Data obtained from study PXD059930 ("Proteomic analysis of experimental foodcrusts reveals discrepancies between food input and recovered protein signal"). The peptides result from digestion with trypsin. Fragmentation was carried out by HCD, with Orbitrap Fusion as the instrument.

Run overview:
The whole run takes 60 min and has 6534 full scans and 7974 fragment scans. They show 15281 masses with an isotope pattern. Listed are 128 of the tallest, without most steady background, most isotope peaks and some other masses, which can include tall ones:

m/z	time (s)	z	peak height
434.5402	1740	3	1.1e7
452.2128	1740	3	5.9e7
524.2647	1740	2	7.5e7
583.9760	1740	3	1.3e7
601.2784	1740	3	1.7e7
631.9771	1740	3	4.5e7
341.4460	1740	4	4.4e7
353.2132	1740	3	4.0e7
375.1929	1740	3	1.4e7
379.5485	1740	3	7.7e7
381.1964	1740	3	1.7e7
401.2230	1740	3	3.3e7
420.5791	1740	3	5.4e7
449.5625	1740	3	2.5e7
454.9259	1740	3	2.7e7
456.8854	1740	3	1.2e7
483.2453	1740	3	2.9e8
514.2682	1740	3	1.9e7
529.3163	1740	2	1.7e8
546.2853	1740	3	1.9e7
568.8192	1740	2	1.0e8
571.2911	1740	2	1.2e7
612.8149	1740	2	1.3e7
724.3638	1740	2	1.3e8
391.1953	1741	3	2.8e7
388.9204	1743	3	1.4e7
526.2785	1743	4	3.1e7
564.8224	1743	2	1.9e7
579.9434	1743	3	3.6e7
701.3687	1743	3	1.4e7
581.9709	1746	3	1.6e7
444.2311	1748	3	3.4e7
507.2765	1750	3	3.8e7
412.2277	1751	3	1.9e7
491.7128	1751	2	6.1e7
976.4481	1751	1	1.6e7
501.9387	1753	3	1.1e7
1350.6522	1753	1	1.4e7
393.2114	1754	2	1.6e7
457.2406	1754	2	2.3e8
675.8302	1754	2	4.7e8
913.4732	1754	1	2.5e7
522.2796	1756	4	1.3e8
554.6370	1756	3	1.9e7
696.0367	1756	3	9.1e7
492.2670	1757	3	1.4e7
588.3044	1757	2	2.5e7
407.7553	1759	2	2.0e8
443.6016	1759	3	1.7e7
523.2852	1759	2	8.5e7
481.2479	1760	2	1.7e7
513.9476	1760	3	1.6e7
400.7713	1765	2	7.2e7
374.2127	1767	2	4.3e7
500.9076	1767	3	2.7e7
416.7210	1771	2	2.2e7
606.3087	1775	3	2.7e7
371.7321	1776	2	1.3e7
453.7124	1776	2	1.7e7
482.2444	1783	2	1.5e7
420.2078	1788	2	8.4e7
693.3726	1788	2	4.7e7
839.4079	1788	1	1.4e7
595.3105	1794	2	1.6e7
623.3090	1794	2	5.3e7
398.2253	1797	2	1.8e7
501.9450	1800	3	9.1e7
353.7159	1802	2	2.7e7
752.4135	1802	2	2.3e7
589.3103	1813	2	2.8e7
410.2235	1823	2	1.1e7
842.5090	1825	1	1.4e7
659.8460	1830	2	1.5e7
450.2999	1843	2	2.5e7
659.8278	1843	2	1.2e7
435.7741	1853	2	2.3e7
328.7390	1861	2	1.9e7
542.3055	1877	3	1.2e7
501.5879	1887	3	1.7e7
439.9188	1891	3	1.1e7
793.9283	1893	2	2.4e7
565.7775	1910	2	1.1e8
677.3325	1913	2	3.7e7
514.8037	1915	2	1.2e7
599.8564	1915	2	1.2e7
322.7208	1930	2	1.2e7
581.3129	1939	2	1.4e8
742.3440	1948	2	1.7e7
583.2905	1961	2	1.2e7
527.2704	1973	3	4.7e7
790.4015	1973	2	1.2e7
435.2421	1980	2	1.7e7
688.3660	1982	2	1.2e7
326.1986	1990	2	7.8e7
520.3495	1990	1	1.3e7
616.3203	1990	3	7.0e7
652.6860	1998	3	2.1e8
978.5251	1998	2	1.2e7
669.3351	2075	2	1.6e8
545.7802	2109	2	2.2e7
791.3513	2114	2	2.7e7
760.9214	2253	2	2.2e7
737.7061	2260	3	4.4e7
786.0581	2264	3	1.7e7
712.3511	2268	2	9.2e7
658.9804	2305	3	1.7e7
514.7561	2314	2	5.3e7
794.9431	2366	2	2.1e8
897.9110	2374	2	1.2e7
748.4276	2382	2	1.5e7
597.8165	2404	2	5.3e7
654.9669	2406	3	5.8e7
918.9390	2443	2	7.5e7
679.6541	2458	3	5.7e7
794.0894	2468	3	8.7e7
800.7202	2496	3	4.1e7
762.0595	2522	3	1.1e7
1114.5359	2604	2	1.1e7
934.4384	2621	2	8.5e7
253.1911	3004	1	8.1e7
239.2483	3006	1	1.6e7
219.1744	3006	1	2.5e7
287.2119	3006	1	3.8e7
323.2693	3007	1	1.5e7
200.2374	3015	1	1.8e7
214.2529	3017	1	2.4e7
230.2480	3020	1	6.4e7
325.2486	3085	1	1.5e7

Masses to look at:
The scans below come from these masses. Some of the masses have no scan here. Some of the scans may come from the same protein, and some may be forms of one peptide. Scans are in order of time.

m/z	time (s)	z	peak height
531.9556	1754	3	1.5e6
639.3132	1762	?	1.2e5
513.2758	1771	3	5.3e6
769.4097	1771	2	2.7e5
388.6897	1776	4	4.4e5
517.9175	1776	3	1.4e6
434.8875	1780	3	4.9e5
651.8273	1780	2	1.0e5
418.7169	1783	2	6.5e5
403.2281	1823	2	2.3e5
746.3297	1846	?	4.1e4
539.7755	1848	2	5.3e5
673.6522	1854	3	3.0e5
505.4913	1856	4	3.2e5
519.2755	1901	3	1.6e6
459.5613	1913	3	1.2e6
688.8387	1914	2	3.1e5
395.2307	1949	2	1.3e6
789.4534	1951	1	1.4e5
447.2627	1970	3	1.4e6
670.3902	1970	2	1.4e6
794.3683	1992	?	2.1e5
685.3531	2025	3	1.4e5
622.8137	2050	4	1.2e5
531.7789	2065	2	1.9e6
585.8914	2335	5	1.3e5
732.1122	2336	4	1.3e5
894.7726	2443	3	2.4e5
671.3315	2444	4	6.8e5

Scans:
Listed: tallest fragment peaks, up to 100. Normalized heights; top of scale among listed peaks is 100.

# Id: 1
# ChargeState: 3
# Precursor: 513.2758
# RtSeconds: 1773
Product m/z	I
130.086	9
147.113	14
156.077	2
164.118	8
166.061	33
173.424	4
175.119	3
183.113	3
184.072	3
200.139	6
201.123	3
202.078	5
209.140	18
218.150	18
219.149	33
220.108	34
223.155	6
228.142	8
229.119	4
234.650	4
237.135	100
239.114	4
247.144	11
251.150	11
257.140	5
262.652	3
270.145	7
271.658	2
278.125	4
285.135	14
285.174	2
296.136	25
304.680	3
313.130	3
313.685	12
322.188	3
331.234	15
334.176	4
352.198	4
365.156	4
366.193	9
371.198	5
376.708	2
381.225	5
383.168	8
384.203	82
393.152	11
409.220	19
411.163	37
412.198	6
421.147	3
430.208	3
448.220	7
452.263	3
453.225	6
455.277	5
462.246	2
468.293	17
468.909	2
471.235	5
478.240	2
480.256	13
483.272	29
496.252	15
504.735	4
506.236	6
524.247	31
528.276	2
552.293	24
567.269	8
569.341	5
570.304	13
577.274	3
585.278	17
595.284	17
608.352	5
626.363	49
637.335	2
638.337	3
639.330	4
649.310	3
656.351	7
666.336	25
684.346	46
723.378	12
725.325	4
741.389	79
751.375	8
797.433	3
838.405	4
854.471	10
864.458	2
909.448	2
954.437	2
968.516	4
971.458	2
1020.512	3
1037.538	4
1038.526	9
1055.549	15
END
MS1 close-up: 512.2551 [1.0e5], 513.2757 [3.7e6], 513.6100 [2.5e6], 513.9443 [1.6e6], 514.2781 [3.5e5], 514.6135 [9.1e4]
Peptide candidates:
* VHFVSNIDGTHIAK: 0.99
Protein: Glucose-6-phosphate isomerase (LOC106587569, A0A1S3PV75, Salmo salar)
Ions assigned: 237.14 b2, 384.20 b3, 741.39 y7, 626.36 y6, 684.35 b6, 411.16 DGTH internal, 219.15 FV-CO internal, 483.27 b4, 296.14 GTH internal, 666.34 b6-H2O, 552.29 b5-H2O, 409.22 GTHI internal, 218.15 y2, 209.14 a2, 468.29 y4, 331.23 y3, 1055.55 y10, 147.11 y1, 285.14 HF internal, 480.26 y13+++, 570.30 b5, 723.38 y7-H2O, 313.69 y6++, 251.15 HI internal, 247.14 FV internal, 854.47 y8, 130.09 y1-NH3, 366.19 b3-H2O, 1038.53 y10-NH3, 448.22 b8-NH3++, 656.35 a6, 223.16 HI-CO internal, 200.14 y2-H2O, 455.28 a4, 569.34 y5, 257.14 HF-CO internal, 608.35 y6-H2O, 371.20 y7++, 471.24 HFVS internal, 278.13 GTH-H2O internal, 234.65 y4++, 352.20 THI internal, 239.11 TH internal, 334.18 FVS internal, 968.52 y9, 229.12 ID internal, 1037.54 y10-H2O, 322.19 HIA internal, 797.43 b7, 201.12 y2-NH3, 304.68 y6-H2O++, 285.17 y5++, 528.28 y10++

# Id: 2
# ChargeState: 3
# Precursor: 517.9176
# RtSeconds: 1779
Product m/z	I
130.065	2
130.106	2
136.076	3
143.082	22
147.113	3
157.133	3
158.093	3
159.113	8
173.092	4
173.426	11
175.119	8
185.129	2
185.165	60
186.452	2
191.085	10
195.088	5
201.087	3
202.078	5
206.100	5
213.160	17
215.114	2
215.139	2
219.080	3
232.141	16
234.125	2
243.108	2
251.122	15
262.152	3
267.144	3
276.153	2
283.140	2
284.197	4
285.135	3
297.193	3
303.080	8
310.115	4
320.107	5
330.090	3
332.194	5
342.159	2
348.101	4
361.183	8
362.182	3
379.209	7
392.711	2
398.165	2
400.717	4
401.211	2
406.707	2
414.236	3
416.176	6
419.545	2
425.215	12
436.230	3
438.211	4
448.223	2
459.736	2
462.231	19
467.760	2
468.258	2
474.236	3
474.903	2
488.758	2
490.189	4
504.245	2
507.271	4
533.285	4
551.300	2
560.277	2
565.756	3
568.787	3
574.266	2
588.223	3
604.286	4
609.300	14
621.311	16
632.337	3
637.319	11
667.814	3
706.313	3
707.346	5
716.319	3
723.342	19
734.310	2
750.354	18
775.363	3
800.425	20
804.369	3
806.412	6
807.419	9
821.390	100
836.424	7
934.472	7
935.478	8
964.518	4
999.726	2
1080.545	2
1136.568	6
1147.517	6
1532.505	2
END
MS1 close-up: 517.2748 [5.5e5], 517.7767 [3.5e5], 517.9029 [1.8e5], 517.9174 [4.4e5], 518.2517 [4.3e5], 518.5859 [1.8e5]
Peptide candidates:
* MFHGDKINFTEGR: 0.99
Protein: Glucose-6-phosphate isomerase (LOC106587569, A0A1S3PV75, Salmo salar)
Ions assigned: 723.34 y6, 462.23 y4, 232.14 y2, 251.12 a2, 609.30 y5, 425.22 y11+++, 637.32 y11++, 175.12 y1, 361.18 y3, 836.42 y7, 416.18 b3, 1136.57 y10, 438.21 HGDK internal, 964.52 y8, 310.12 HGD internal, 474.24 y12+++, 568.79 y10++, 706.31 y6-NH3, 588.22 b5, 716.32 b6, 158.09 y1-NH3, 414.24 GDKI internal, 398.17 b3-H2O, 215.11 y2-NH3, 560.28 y10-NH3++, 342.16 FHG internal

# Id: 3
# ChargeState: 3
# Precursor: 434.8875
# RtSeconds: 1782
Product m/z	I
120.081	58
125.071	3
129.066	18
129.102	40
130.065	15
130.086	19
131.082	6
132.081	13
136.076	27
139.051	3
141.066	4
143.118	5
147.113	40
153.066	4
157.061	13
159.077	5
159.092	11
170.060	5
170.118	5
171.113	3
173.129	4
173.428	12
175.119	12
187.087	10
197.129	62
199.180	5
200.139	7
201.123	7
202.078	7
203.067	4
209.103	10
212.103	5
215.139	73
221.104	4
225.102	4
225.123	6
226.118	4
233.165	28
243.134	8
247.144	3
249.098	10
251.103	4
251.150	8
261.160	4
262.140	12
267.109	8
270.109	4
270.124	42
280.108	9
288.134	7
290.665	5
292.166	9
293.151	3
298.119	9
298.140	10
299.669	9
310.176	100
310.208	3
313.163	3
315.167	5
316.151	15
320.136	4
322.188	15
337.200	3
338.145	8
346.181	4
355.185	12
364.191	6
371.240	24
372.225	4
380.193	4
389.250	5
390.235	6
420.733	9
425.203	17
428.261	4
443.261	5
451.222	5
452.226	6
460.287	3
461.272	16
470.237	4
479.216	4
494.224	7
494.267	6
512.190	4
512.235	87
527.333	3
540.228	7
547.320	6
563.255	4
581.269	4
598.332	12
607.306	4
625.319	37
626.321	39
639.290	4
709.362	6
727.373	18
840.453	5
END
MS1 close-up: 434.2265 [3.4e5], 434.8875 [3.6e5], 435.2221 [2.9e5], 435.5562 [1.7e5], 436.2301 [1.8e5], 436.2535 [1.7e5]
Peptide candidates:
* EWFIEHAKDK: 0.99
Protein: Glucose-6-phosphate isomerase (LOC106587569, A0A1S3PV75, Salmo salar)
Ions assigned: 120.08 imm. F, 147.11 y1, 129.10 y1-H2O, 130.09 y1-NH3, 727.37 y6, 461.27 y4, 598.33 y5, 355.19 y6-H2O++, 262.14 y2, 159.09 imm. W, 299.67 y5++, 420.73 y7++, 298.12 b2-H2O, 338.15 EHA internal, 288.13 a2, 452.23 HAKD internal, 390.24 y3, 709.36 y6-H2O, 494.27 y8++, 364.19 y6++, 443.26 y4-H2O, 840.45 y7, 315.17 AKD internal, 290.67 y5-H2O++, 320.14 EHA-H2O internal, 372.23 y3-H2O, 380.19 IEH internal, 337.20 HAK internal

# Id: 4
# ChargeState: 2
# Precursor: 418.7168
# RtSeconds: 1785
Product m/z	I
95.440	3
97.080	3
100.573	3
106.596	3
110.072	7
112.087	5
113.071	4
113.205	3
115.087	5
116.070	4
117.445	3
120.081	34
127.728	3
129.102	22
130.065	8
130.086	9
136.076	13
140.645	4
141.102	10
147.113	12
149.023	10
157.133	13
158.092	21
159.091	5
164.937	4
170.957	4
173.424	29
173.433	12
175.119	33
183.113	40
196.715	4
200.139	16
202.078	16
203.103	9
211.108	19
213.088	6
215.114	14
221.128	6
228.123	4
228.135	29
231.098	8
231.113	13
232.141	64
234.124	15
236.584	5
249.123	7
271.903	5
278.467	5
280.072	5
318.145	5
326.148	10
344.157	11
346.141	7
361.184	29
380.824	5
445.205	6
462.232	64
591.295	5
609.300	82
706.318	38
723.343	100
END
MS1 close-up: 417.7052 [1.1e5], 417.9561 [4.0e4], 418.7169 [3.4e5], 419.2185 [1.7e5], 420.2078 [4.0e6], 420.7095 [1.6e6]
Relative to scan 2, the neutral mass is about 715.31 Da lighter. Shared peaks include that scan's y1, y2, y3, y4, y5 and y6.
Peptide candidates:
* INFTEGR: 0.99
Protein: Glucose-6-phosphate isomerase (LOC106587569, A0A1S3PV75, Salmo salar)
Ions assigned: 723.34 y6, 609.30 y5, 232.14 y2, 462.23 y4, 706.32 y6-NH3, 120.08 imm. F, 175.12 y1, 361.18 y3, 228.14 b2, 158.09 y1-NH3, 211.11 b2-NH3, 200.14 a2, 215.11 y2-NH3, 231.11 FT-H2O internal, 344.16 y3-NH3, 203.10 TE-CO internal, 231.10 TE internal, 249.12 FT internal, 445.21 y4-NH3, 221.13 FT-CO internal, 213.09 TE-H2O internal, 591.30 y5-H2O, 112.09 imm. R-NH3

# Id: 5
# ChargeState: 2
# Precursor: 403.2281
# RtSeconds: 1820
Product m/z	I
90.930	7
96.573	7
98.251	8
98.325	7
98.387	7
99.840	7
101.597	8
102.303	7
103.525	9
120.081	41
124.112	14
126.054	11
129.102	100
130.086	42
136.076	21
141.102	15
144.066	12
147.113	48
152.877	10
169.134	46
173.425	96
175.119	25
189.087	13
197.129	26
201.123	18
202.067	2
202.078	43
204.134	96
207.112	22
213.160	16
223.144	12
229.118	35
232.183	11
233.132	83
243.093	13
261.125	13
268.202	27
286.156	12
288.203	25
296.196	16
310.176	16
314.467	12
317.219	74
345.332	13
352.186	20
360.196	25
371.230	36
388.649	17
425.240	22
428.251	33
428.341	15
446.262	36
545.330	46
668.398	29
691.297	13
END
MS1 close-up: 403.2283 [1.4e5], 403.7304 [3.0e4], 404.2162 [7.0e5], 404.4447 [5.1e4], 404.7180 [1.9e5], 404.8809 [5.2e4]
Peptide candidates:
* M(ox)LVELGK: 0.98
Protein: Glucose-6-phosphate isomerase (LOC106587569, A0A1S3PV75, Salmo salar)
Ions assigned: 129.10 y1-H2O, 204.13 y2, 233.13 a2, 317.22 y3, 147.11 y1, 545.33 y5, 130.09 y1-NH3, 446.26 y4, 371.23 p-CH4SO++, 428.25 y4-H2O, 197.13 b2-CH4SO, 360.20 b3, 425.24 b4-CH4SO, 296.20 b3-CH4SO, 261.13 b2

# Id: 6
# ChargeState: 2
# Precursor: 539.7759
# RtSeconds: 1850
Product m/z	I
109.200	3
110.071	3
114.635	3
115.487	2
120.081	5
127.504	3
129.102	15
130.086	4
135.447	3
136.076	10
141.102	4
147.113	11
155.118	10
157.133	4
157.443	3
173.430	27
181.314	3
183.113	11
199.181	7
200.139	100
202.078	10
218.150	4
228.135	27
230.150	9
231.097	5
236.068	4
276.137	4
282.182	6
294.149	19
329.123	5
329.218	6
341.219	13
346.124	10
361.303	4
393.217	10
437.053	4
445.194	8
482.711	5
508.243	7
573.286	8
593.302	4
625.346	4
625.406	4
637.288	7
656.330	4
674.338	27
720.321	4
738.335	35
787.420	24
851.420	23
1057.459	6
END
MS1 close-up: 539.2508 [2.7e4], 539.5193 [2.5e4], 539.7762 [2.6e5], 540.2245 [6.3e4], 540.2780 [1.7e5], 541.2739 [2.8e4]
Peptide candidates:
* NLITEDVM(ox)K: 0.99
Protein: Glucose-6-phosphate isomerase (LOC106587569, A0A1S3PV75, Salmo salar)
Ions assigned: 200.14 a2, 738.34 y6, 228.14 b2, 674.34 y6-CH4SO, 787.42 y7-CH4SO, 851.42 y7, 294.15 y2, 129.10 y1-H2O, 341.22 b3, 147.11 y1, 346.12 TED internal, 393.22 y3, 230.15 y2-CH4SO, 445.19 TEDV internal, 573.29 y5-CH4SO, 508.24 y4, 637.29 y5, 329.22 y3-CH4SO, 231.10 TE internal, 720.32 y6-H2O, 130.09 y1-NH3, 276.14 y2-H2O

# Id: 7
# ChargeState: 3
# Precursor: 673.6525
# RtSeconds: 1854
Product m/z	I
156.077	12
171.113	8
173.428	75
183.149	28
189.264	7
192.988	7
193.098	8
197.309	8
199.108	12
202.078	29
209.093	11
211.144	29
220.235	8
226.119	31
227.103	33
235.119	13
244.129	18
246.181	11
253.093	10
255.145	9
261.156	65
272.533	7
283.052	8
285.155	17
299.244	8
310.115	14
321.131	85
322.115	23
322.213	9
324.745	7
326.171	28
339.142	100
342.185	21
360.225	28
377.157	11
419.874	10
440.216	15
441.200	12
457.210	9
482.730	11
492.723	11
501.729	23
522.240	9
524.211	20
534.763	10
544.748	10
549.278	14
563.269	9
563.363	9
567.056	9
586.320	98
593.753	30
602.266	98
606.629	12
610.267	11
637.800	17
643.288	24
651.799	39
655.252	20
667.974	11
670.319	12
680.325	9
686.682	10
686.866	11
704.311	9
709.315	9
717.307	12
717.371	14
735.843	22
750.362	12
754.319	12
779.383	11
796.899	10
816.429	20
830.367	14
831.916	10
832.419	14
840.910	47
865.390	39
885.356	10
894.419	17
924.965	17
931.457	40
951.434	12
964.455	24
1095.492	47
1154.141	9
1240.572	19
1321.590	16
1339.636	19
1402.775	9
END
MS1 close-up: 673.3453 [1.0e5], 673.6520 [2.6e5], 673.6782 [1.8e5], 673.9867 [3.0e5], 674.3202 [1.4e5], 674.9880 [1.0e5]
Peptide candidates:
* SNHPIMVDGHDVMPEVNK: 0.99
Protein: Glucose-6-phosphate isomerase (LOC106587569, A0A1S3PV75, Salmo salar)
Ions assigned: 339.14 b3, 602.27 b11++, 586.32 y5, 321.13 b3-H2O, 261.16 y2, 840.91 y15++, 931.46 y8, 651.80 b12++, 227.10 PE internal, 593.75 b11-NH3++, 211.14 PI internal, 183.15 PI-CO internal, 326.17 PEV internal, 360.23 y3, 643.29 b12-NH3++, 322.12 b3-NH3, 735.84 y13++, 342.19 PIM internal, 816.43 y7, 1339.64 y12, 1240.57 y11, 244.13 y2-NH3, 894.42 b8, 285.16 y5-NH3++, 440.22 PEVN internal, 549.28 b5, 310.12 DGH internal, 830.37 b15++, 235.12 HP internal, 606.63 y16+++, 670.32 y12++, 951.43 b9, 199.11 PE-CO internal, 209.09 PE-H2O internal, 667.97 p-NH3+++, 779.38 b7, 544.75 b10++, 534.76 y9++, 253.09 HD internal, 680.33 b6, 563.27 y10++, 457.21 VMPE internal

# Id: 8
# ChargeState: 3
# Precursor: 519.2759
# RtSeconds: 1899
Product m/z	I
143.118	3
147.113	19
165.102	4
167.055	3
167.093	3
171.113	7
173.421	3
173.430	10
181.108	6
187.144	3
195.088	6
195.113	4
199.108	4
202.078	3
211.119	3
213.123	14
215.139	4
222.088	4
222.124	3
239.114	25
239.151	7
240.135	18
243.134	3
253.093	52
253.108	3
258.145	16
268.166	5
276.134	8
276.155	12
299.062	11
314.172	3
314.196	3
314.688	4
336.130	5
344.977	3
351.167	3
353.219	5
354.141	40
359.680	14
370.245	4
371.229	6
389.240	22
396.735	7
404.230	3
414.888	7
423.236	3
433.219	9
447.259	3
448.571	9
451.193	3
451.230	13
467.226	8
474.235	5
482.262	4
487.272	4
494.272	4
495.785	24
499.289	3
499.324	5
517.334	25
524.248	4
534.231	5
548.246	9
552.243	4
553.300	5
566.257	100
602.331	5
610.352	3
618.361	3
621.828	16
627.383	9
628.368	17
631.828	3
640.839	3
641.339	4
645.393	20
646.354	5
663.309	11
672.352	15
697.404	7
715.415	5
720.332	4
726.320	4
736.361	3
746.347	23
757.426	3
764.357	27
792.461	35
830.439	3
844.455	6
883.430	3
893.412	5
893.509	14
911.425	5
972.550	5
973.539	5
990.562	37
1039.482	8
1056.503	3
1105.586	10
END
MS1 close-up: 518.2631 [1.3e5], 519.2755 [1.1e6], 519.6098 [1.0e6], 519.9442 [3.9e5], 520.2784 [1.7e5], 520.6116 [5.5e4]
Peptide candidates:
* (ac)-GLTHDPTFQKLEK: 0.99
Protein: Glucose-6-phosphate isomerase (LOC106587569, A0A1S3PV75, Salmo salar)
Ions assigned: 566.26 b5, 253.09 HD internal, 354.14 THD internal, 990.56 y8, 792.46 y6, 764.36 b7, 517.33 y4, 239.11 TH internal, 495.79 y8++, 746.35 b7-H2O, 389.24 y3, 645.39 y5, 147.11 y1, 628.37 y5-NH3, 621.83 y10++, 258.15 y2-H2O, 672.35 y11++, 213.12 b2, 893.51 y7, 451.23 b4, 276.16 y2, 663.31 b6, 1105.59 y9, 627.38 y5-H2O, 548.25 b5-H2O, 433.22 b4-H2O, 448.57 y11+++, 467.23 LTHD internal, 276.13 FQ internal, 1039.48 b9, 396.74 y6++, 414.89 y10+++, 171.11 PT-CO internal, 371.23 y3-H2O, 602.33 PTFQK internal, 499.32 y4-H2O, 474.24 PTFQ internal, 973.54 y8-NH3, 893.41 b8-H2O, 553.30 y9++, 972.55 y8-H2O, 336.13 THD-H2O internal, 715.42 PTFQKL internal, 911.43 b8, 195.11 b2-H2O, 370.25 QKL internal, 199.11 PT internal, 487.27 y8-NH3++, 215.14 LT internal, 314.69 y5-NH3++, 641.34 b11++ 13C, 499.29 QKLE internal, 631.83 b11-H2O++, 423.24 a4, 640.84 b11++, 883.43 a8, 243.13 LE internal, 187.14 LT-CO internal, 211.12 TH-CO internal, 447.26 y7++, 314.17 b3, 314.20 y5-H2O++, 451.19 THDP internal, 736.36 a7, 404.23 FQK internal

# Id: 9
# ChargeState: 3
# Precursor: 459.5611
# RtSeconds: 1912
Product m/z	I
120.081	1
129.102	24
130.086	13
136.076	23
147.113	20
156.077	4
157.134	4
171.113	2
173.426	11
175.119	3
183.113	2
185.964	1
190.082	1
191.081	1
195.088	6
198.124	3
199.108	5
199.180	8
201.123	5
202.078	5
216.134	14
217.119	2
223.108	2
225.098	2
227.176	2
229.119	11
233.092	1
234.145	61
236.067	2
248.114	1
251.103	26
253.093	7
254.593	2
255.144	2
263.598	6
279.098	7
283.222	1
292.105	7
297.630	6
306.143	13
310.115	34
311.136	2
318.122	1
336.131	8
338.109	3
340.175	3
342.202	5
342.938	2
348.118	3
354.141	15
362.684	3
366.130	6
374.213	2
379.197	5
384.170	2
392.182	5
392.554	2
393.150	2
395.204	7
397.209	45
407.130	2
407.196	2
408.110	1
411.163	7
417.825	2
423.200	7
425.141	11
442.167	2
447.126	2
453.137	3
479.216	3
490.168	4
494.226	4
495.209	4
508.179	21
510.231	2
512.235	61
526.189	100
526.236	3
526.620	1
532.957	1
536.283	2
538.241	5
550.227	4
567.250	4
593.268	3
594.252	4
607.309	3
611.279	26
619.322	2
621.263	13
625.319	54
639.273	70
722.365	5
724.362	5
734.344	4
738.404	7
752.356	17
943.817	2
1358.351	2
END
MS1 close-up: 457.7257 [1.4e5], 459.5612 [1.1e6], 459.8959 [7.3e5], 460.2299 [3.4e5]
Peptide candidates:
* TDHGDILIDYSK: 0.99
Protein: Glucose-6-phosphate isomerase (LOC106587569, A0A1S3PV75, Salmo salar)
Ions assigned: 526.19 b5, 639.27 b6, 512.24 y4, 234.15 y2, 625.32 y5, 397.21 y3, 310.12 DHG internal, 251.10 YS internal, 611.28 a6, 129.10 y1-H2O, 136.08 imm. Y, 508.18 b5-H2O, 147.11 y1, 752.36 b7, 354.14 b3, 216.13 y2-H2O, 130.09 y1-NH3, 621.26 b6-H2O, 425.14 DHGD internal, 229.12 DI internal, 336.13 b3-H2O, 199.18 IL-CO internal, 411.16 b4, 279.10 DY internal, 738.40 y6, 423.20 HGDI internal, 253.09 DH internal, 366.13 DYS internal, 263.60 b5++, 195.09 HG internal, 392.18 IDY internal, 201.12 DI-CO internal, 724.36 a7, 342.20 DIL internal, 379.20 y3-H2O, 199.11 y3++, 494.23 y4-H2O, 495.21 y4-NH3, 734.34 b7-H2O, 479.22 IDYS internal, 607.31 y5-H2O, 348.12 DYS-H2O internal, 223.11 YS-CO internal, 311.14 b6-H2O++, 225.10 DH-CO internal, 227.18 IL internal, 217.12 y2-NH3, 254.59 b5-H2O++, 393.15 b4-H2O, 233.09 YS-H2O internal

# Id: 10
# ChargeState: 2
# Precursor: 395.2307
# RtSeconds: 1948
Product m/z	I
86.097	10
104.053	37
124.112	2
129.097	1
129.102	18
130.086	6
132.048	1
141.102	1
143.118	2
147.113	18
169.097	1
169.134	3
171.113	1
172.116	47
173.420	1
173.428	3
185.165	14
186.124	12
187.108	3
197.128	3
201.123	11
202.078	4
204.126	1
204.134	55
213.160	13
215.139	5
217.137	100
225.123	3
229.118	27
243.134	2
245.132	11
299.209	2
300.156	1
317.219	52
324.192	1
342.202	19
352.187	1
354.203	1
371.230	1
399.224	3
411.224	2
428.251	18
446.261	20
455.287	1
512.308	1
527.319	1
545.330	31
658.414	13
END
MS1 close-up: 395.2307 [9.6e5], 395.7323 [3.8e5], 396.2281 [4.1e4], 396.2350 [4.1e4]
Relative to scan 5, this peptide measures about 15.99 Da lighter. Recurring here: scan 5's y1, y2, y3, y4 and y5. Shifted by that mass: that scan's b2 to 245.13.
Peptide candidates:
* MLVELGK: 0.99
Protein: Glucose-6-phosphate isomerase (LOC106587569, A0A1S3PV75, Salmo salar)
Ions assigned: 217.14 a2, 204.13 y2, 317.22 y3, 104.05 imm. M, 545.33 y5, 229.12 VE internal, 446.26 y4, 342.20 LVE internal, 428.25 y4-H2O, 147.11 y1, 129.10 y1-H2O, 185.17 LV-CO internal, 658.41 y6, 213.16 LV internal, 186.12 y2-H2O, 201.12 VE-CO internal, 245.13 b2, 86.10 imm. L/I, 130.09 y1-NH3, 215.14 EL-CO internal, 225.12 EL-H2O internal, 399.22 VELG internal, 187.11 y2-NH3, 143.12 LG-CO internal, 243.13 EL internal, 299.21 y3-H2O, 324.19 LVE-H2O internal, 171.11 LG internal, 455.29 LVEL internal, 300.16 ELG internal, 527.32 y5-H2O

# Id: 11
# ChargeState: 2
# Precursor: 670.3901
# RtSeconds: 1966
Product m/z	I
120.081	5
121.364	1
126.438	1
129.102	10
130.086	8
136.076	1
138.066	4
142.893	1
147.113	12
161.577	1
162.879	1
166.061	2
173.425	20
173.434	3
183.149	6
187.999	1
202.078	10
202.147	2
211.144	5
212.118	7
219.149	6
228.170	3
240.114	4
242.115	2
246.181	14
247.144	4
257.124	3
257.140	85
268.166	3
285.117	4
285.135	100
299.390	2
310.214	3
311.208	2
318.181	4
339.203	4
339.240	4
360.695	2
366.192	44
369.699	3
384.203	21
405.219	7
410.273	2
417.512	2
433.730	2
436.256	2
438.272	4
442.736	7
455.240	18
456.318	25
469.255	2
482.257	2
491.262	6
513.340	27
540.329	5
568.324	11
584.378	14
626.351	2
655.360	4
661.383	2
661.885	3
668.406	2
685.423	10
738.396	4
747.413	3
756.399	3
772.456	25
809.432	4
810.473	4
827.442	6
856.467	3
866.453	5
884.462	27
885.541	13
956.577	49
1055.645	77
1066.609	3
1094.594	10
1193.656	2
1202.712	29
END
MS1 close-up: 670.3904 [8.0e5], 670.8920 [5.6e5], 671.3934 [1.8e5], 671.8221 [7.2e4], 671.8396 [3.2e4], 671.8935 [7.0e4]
Peptide candidates:
* HFVALSTAGPLVK: 0.99
Protein: Glucose-6-phosphate isomerase (LOC106587569, A0A1S3PV75, Salmo salar)
Ions assigned: 285.14 b2, 257.14 a2, 1055.65 y11, 956.58 y10, 366.19 b3-H2O, 1202.71 y12, 884.46 b9, 513.34 y5, 456.32 y4, 772.46 y8, 384.20 b3, 455.24 b4, 246.18 y2, 584.38 y6, 885.54 y9, 147.11 y1, 568.32 b5, 1094.59 b11, 685.42 y7, 129.10 y1-H2O, 130.09 y1-NH3, 405.22 b8-H2O++, 442.74 b9++, 183.15 PL-CO internal, 491.26 b10++, 219.15 FV-CO internal, 827.44 b8, 540.33 a5, 866.45 b9-H2O, 211.14 PL internal, 120.08 imm. F, 318.18 FVA internal, 738.40 b7-H2O, 247.14 FV internal, 339.20 AGPL internal, 655.36 b6, 809.43 b8-H2O, 1066.61 a11, 228.17 y2-H2O, 369.70 b7-H2O++, 268.17 GPL internal, 661.89 p-H2O++ 13C, 310.21 PLV internal, 756.40 b7, 856.47 a9, 661.38 p-H2O++, 482.26 b10-H2O++, 433.73 b9-H2O++

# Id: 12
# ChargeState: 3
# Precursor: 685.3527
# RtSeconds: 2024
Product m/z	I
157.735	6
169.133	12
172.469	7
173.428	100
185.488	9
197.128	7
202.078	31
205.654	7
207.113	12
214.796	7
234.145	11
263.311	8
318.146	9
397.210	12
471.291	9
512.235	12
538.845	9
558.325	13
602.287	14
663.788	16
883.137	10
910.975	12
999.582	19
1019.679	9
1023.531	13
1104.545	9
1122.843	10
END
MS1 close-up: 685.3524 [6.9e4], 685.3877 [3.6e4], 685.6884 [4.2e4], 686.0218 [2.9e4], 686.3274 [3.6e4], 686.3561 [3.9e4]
Compared with scan 9, this peptide measures about 677.37 Da heavier. The peaks in common include that scan's y2, y3 and y4. Shifted by that mass, divided by the ion's charge: scan 9's b5++ to 602.29 (b11++ here).
Peptide candidates:
* FSTTLKTDHGDILIDYSK: 0.90
Protein: Glucose-6-phosphate isomerase (LOC106587569, A0A1S3PV75, Salmo salar)
Ions assigned: 602.29 b11++, 1023.53 y9, 512.24 y4, 207.11 a2, 397.21 y3, 234.15 y2, 318.15 b3-H2O

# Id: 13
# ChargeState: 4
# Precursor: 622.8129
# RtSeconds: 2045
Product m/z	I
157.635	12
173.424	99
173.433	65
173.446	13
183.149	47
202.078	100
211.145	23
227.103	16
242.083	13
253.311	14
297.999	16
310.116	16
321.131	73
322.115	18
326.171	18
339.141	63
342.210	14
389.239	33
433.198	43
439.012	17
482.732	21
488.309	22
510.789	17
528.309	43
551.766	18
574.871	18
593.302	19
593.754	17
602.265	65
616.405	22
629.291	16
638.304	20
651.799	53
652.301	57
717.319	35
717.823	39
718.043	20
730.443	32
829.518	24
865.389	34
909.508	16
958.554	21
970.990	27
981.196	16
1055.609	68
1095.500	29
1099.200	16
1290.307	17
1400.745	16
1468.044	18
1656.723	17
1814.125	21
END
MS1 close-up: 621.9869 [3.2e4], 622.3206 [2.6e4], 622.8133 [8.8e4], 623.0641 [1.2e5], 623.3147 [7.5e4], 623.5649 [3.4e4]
Relative to scan 7, this peptide measures about 469.29 Da heavier. Shared peaks include that scan's b3, b11++ and b12++. Moved by the same mass: scan 7's y2 to 730.44 (y6 here), y3 to 829.52 (y7 here), y5 to 1055.61 (y9 here), y8 to 1400.75 (y12 here).
Peptide candidates:
* SNHPIMVDGHDVMPEVNKVLEK: 0.99
Protein: Glucose-6-phosphate isomerase (LOC106587569, A0A1S3PV75, Salmo salar)
Ions assigned: 321.13 b3-H2O, 1055.61 y9, 602.27 b11++, 339.14 b3, 652.30 b12++ 13C, 651.80 b12++, 528.31 y9++, 717.82 b13++ 13C, 717.32 b13++, 389.24 y3, 730.44 y6, 829.52 y7, 616.41 y5, 488.31 y4, 958.55 y8, 322.12 b3-NH3, 326.17 PEV internal, 593.75 b11-NH3++, 1400.75 y12, 310.12 DGH internal

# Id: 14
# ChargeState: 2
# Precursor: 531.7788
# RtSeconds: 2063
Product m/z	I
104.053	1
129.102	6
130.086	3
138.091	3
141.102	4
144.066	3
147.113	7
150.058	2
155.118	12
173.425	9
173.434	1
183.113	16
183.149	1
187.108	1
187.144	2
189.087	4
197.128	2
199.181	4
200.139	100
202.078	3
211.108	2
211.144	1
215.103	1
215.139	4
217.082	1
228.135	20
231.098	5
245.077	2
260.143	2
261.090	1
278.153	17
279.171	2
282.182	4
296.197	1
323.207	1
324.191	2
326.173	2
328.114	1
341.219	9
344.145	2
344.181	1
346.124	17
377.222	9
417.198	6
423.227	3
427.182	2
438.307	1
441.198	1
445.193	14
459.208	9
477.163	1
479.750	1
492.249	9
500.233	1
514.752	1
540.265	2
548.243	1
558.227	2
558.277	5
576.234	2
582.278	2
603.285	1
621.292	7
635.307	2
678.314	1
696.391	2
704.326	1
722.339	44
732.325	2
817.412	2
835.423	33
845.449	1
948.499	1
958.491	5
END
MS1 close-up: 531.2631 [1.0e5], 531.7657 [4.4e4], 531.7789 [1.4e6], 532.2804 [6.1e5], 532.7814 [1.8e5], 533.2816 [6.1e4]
Compared with scan 6, this peptide measures about 15.99 Da lighter. The peaks in common include scan 6's b2, b3 and y1. Moved by the same mass: scan 6's y2 to 278.15, y3 to 377.22, y4 to 492.25, y5 to 621.29, y6 to 722.34.
Peptide candidates:
* NLITEDVMK: 0.99
Protein: Glucose-6-phosphate isomerase (LOC106587569, A0A1S3PV75, Salmo salar)
Ions assigned: 200.14 a2, 722.34 y6, 835.42 y7, 228.14 b2, 346.12 TED internal, 278.15 y2, 445.19 TEDV internal, 377.22 y3, 341.22 b3, 492.25 y4, 459.21 ITED internal, 621.29 y5, 147.11 y1, 129.10 y1-H2O, 231.10 TE internal, 215.14 IT internal, 130.09 y1-NH3, 344.15 EDV internal, 260.14 y2-H2O, 187.14 IT-CO internal, 197.13 IT-H2O internal, 324.19 b3-NH3, 817.41 y7-H2O, 211.11 b2-NH3, 245.08 ED internal, 326.17 ITE-H2O internal, 104.05 imm. M, 704.33 y6-H2O, 217.08 ED-CO internal, 323.21 b3-H2O, 215.10 DV internal, 328.11 TED-H2O internal, 948.50 y8, 603.29 y5-H2O, 344.18 ITE internal, 187.11 DV-CO internal

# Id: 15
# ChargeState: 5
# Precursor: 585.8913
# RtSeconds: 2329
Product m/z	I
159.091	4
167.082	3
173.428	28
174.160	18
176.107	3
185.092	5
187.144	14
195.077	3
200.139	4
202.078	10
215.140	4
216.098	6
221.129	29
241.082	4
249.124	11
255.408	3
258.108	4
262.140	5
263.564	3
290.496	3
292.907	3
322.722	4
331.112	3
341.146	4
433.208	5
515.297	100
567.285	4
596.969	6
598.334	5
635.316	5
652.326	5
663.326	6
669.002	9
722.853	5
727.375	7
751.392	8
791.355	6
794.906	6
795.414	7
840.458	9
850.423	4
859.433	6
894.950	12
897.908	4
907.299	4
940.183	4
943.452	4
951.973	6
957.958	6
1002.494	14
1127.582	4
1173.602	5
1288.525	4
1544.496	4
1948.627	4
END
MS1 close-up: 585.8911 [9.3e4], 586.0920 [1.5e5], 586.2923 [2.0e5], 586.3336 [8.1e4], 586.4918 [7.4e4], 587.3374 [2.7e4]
Against scan 3, the neutral mass is about 1622.78 Da heavier. The peaks in common include that scan's y2, y5, y6 and y7.
Peptide candidates:
* TFTTQETITNAESAKEWFIEHAKDK: 0.99
Protein: Glucose-6-phosphate isomerase (LOC106587569, A0A1S3PV75, Salmo salar)
Ions assigned: 221.13 a2, 1002.49 y17++, 894.95 y15++, 249.12 b2, 840.46 y7, 751.39 y12++, 795.41 y13++ 13C, 727.38 y6, 794.91 y13++, 859.43 y14++, 596.97 y15+++, 791.36 b7-H2O, 951.97 y16++, 1173.60 y9, 433.21 b4-H2O, 598.33 y5, 262.14 y2, 943.45 y16-NH3++, 850.42 y14-H2O++, 159.09 imm. W

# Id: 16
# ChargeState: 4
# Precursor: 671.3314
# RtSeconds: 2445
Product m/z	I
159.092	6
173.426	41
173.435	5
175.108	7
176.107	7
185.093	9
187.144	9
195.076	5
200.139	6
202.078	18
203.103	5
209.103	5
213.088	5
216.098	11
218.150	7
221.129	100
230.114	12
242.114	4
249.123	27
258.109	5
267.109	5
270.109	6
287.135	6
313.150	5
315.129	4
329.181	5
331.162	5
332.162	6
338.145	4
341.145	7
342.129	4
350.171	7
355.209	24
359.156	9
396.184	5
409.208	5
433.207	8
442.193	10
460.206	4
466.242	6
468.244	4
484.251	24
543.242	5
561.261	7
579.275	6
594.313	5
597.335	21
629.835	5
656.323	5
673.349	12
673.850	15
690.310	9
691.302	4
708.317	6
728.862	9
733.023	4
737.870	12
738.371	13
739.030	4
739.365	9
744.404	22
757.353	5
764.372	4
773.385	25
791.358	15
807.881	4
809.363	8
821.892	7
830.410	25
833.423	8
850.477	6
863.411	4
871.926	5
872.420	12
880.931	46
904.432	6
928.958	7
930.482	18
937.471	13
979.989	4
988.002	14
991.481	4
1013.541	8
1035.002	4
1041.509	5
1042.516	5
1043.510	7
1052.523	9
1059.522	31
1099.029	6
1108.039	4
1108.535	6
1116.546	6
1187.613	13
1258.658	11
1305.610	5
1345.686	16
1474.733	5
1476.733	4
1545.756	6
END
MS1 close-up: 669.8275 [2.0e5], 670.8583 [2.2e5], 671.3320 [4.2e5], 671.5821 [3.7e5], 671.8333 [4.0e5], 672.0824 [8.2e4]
Against scan 15, this peptide measures about 243.12 Da lighter. Recurring here: scan 15's b2. Moved by the same mass, divided by the ion's charge: scan 15's y5 to 355.21 (y3 here), y6 to 484.25 (y4 here), y7 to 597.34 (y5 here), y9 to 930.48 (y7 here), y12++ to 629.84 (y10++ here).
Peptide candidates:
* TFTTQETITNAESAKEWFIEHAK: 0.99
Protein: Glucose-6-phosphate isomerase (LOC106587569, A0A1S3PV75, Salmo salar)
Ions assigned: 221.13 a2, 880.93 y15++, 1059.52 y8, 249.12 b2, 830.41 y14++, 773.39 y13++, 355.21 y3, 484.25 y4, 744.40 y6, 597.34 y5, 930.48 y7, 1345.69 y11, 673.85 y11++ 13C, 791.36 b7-H2O, 988.00 y17++, 937.47 y16++, 1187.61 y9, 738.37 y12++ 13C, 737.87 y12++, 872.42 y15-NH3++, 230.11 TQ internal, 673.35 y11++, 1258.66 y10, 216.10 TN internal, 359.16 TQE internal, 1052.52 y18++, 728.86 y12-H2O++, 185.09 TT-H2O internal, 690.31 b6-H2O, 809.36 b7, 433.21 b4-H2O, 341.15 TQE-H2O internal, 350.17 b3, 218.15 y2, 175.11 TT-CO internal, 821.89 y14-NH3++, 928.96 y16-NH3++, 561.26 b5-H2O, 332.16 b3-H2O, 904.43 b8-H2O, 287.14 TNA internal, 1116.55 y19++, 1108.54 y19-NH3++ 13C, 1545.76 y13, 579.28 b5, 708.32 b6, 200.14 y2-H2O, 159.09 imm. W, 466.24 y4-H2O, 1474.73 y12, 629.84 y10++, 313.15 TTQ-H2O internal, 594.31 y9++, 203.10 TT internal, 871.93 y15-H2O++, 209.10 HA internal, 258.11 QE internal, 1042.52 y8-H2O 13C, 1041.51 y8-H2O, 267.11 EH internal, 331.16 TTQ internal, 329.18 ITN internal, 691.30 b6-NH3, 338.15 EHA internal, 460.21 TTQE internal, 1108.04 y19-NH3++, 315.13 NAE internal

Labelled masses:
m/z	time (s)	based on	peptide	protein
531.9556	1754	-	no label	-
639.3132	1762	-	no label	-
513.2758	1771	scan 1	VHFVSNIDGTHIAK	Glucose-6-phosphate isomerase (A0A1S3PV75)
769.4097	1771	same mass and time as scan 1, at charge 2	VHFVSNIDGTHIAK	Glucose-6-phosphate isomerase (A0A1S3PV75)
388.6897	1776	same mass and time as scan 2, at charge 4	MFHGDKINFTEGR	Glucose-6-phosphate isomerase (A0A1S3PV75)
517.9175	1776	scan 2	MFHGDKINFTEGR	Glucose-6-phosphate isomerase (A0A1S3PV75)
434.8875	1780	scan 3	EWFIEHAKDK	Glucose-6-phosphate isomerase (A0A1S3PV75)
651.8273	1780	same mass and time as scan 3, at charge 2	EWFIEHAKDK	Glucose-6-phosphate isomerase (A0A1S3PV75)
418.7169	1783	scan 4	INFTEGR	Glucose-6-phosphate isomerase (A0A1S3PV75)
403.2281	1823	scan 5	M(ox)LVELGK	Glucose-6-phosphate isomerase (A0A1S3PV75)
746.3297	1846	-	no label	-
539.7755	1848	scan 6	NLITEDVM(ox)K	Glucose-6-phosphate isomerase (A0A1S3PV75)
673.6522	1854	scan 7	SNHPIMVDGHDVMPEVNK	Glucose-6-phosphate isomerase (A0A1S3PV75)
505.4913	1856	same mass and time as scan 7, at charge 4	SNHPIMVDGHDVMPEVNK	Glucose-6-phosphate isomerase (A0A1S3PV75)
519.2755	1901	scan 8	(ac)-GLTHDPTFQKLEK	Glucose-6-phosphate isomerase (A0A1S3PV75)
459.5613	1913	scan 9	TDHGDILIDYSK	Glucose-6-phosphate isomerase (A0A1S3PV75)
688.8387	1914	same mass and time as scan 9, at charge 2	TDHGDILIDYSK	Glucose-6-phosphate isomerase (A0A1S3PV75)
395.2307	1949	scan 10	MLVELGK	Glucose-6-phosphate isomerase (A0A1S3PV75)
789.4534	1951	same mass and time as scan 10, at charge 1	MLVELGK	Glucose-6-phosphate isomerase (A0A1S3PV75)
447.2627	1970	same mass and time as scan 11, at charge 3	HFVALSTAGPLVK	Glucose-6-phosphate isomerase (A0A1S3PV75)
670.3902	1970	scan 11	HFVALSTAGPLVK	Glucose-6-phosphate isomerase (A0A1S3PV75)
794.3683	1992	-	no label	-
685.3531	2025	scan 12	FSTTLKTDHGDILIDYSK	Glucose-6-phosphate isomerase (A0A1S3PV75)
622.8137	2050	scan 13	SNHPIMVDGHDVMPEVNKVLEK	Glucose-6-phosphate isomerase (A0A1S3PV75)
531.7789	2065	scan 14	NLITEDVMK	Glucose-6-phosphate isomerase (A0A1S3PV75)
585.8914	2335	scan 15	TFTTQETITNAESAKEWFIEHAKDK	Glucose-6-phosphate isomerase (A0A1S3PV75)
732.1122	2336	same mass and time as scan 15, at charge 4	TFTTQETITNAESAKEWFIEHAKDK	Glucose-6-phosphate isomerase (A0A1S3PV75)
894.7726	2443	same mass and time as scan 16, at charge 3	TFTTQETITNAESAKEWFIEHAK	Glucose-6-phosphate isomerase (A0A1S3PV75)
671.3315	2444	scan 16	TFTTQETITNAESAKEWFIEHAK	Glucose-6-phosphate isomerase (A0A1S3PV75)

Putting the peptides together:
- Scans 1, 2, 3, 4, 5, 6, 7, 8, 9, 10, 11, 12, 13, 14, 15 and 16: 14 peptides of Glucose-6-phosphate isomerase (LOC106587569, A0A1S3PV75, Salmo salar). These scans cover residues 2-14, 39-72, 83-95, 106-127, 180-193, 211-235 and 241-253 of its 553 residues.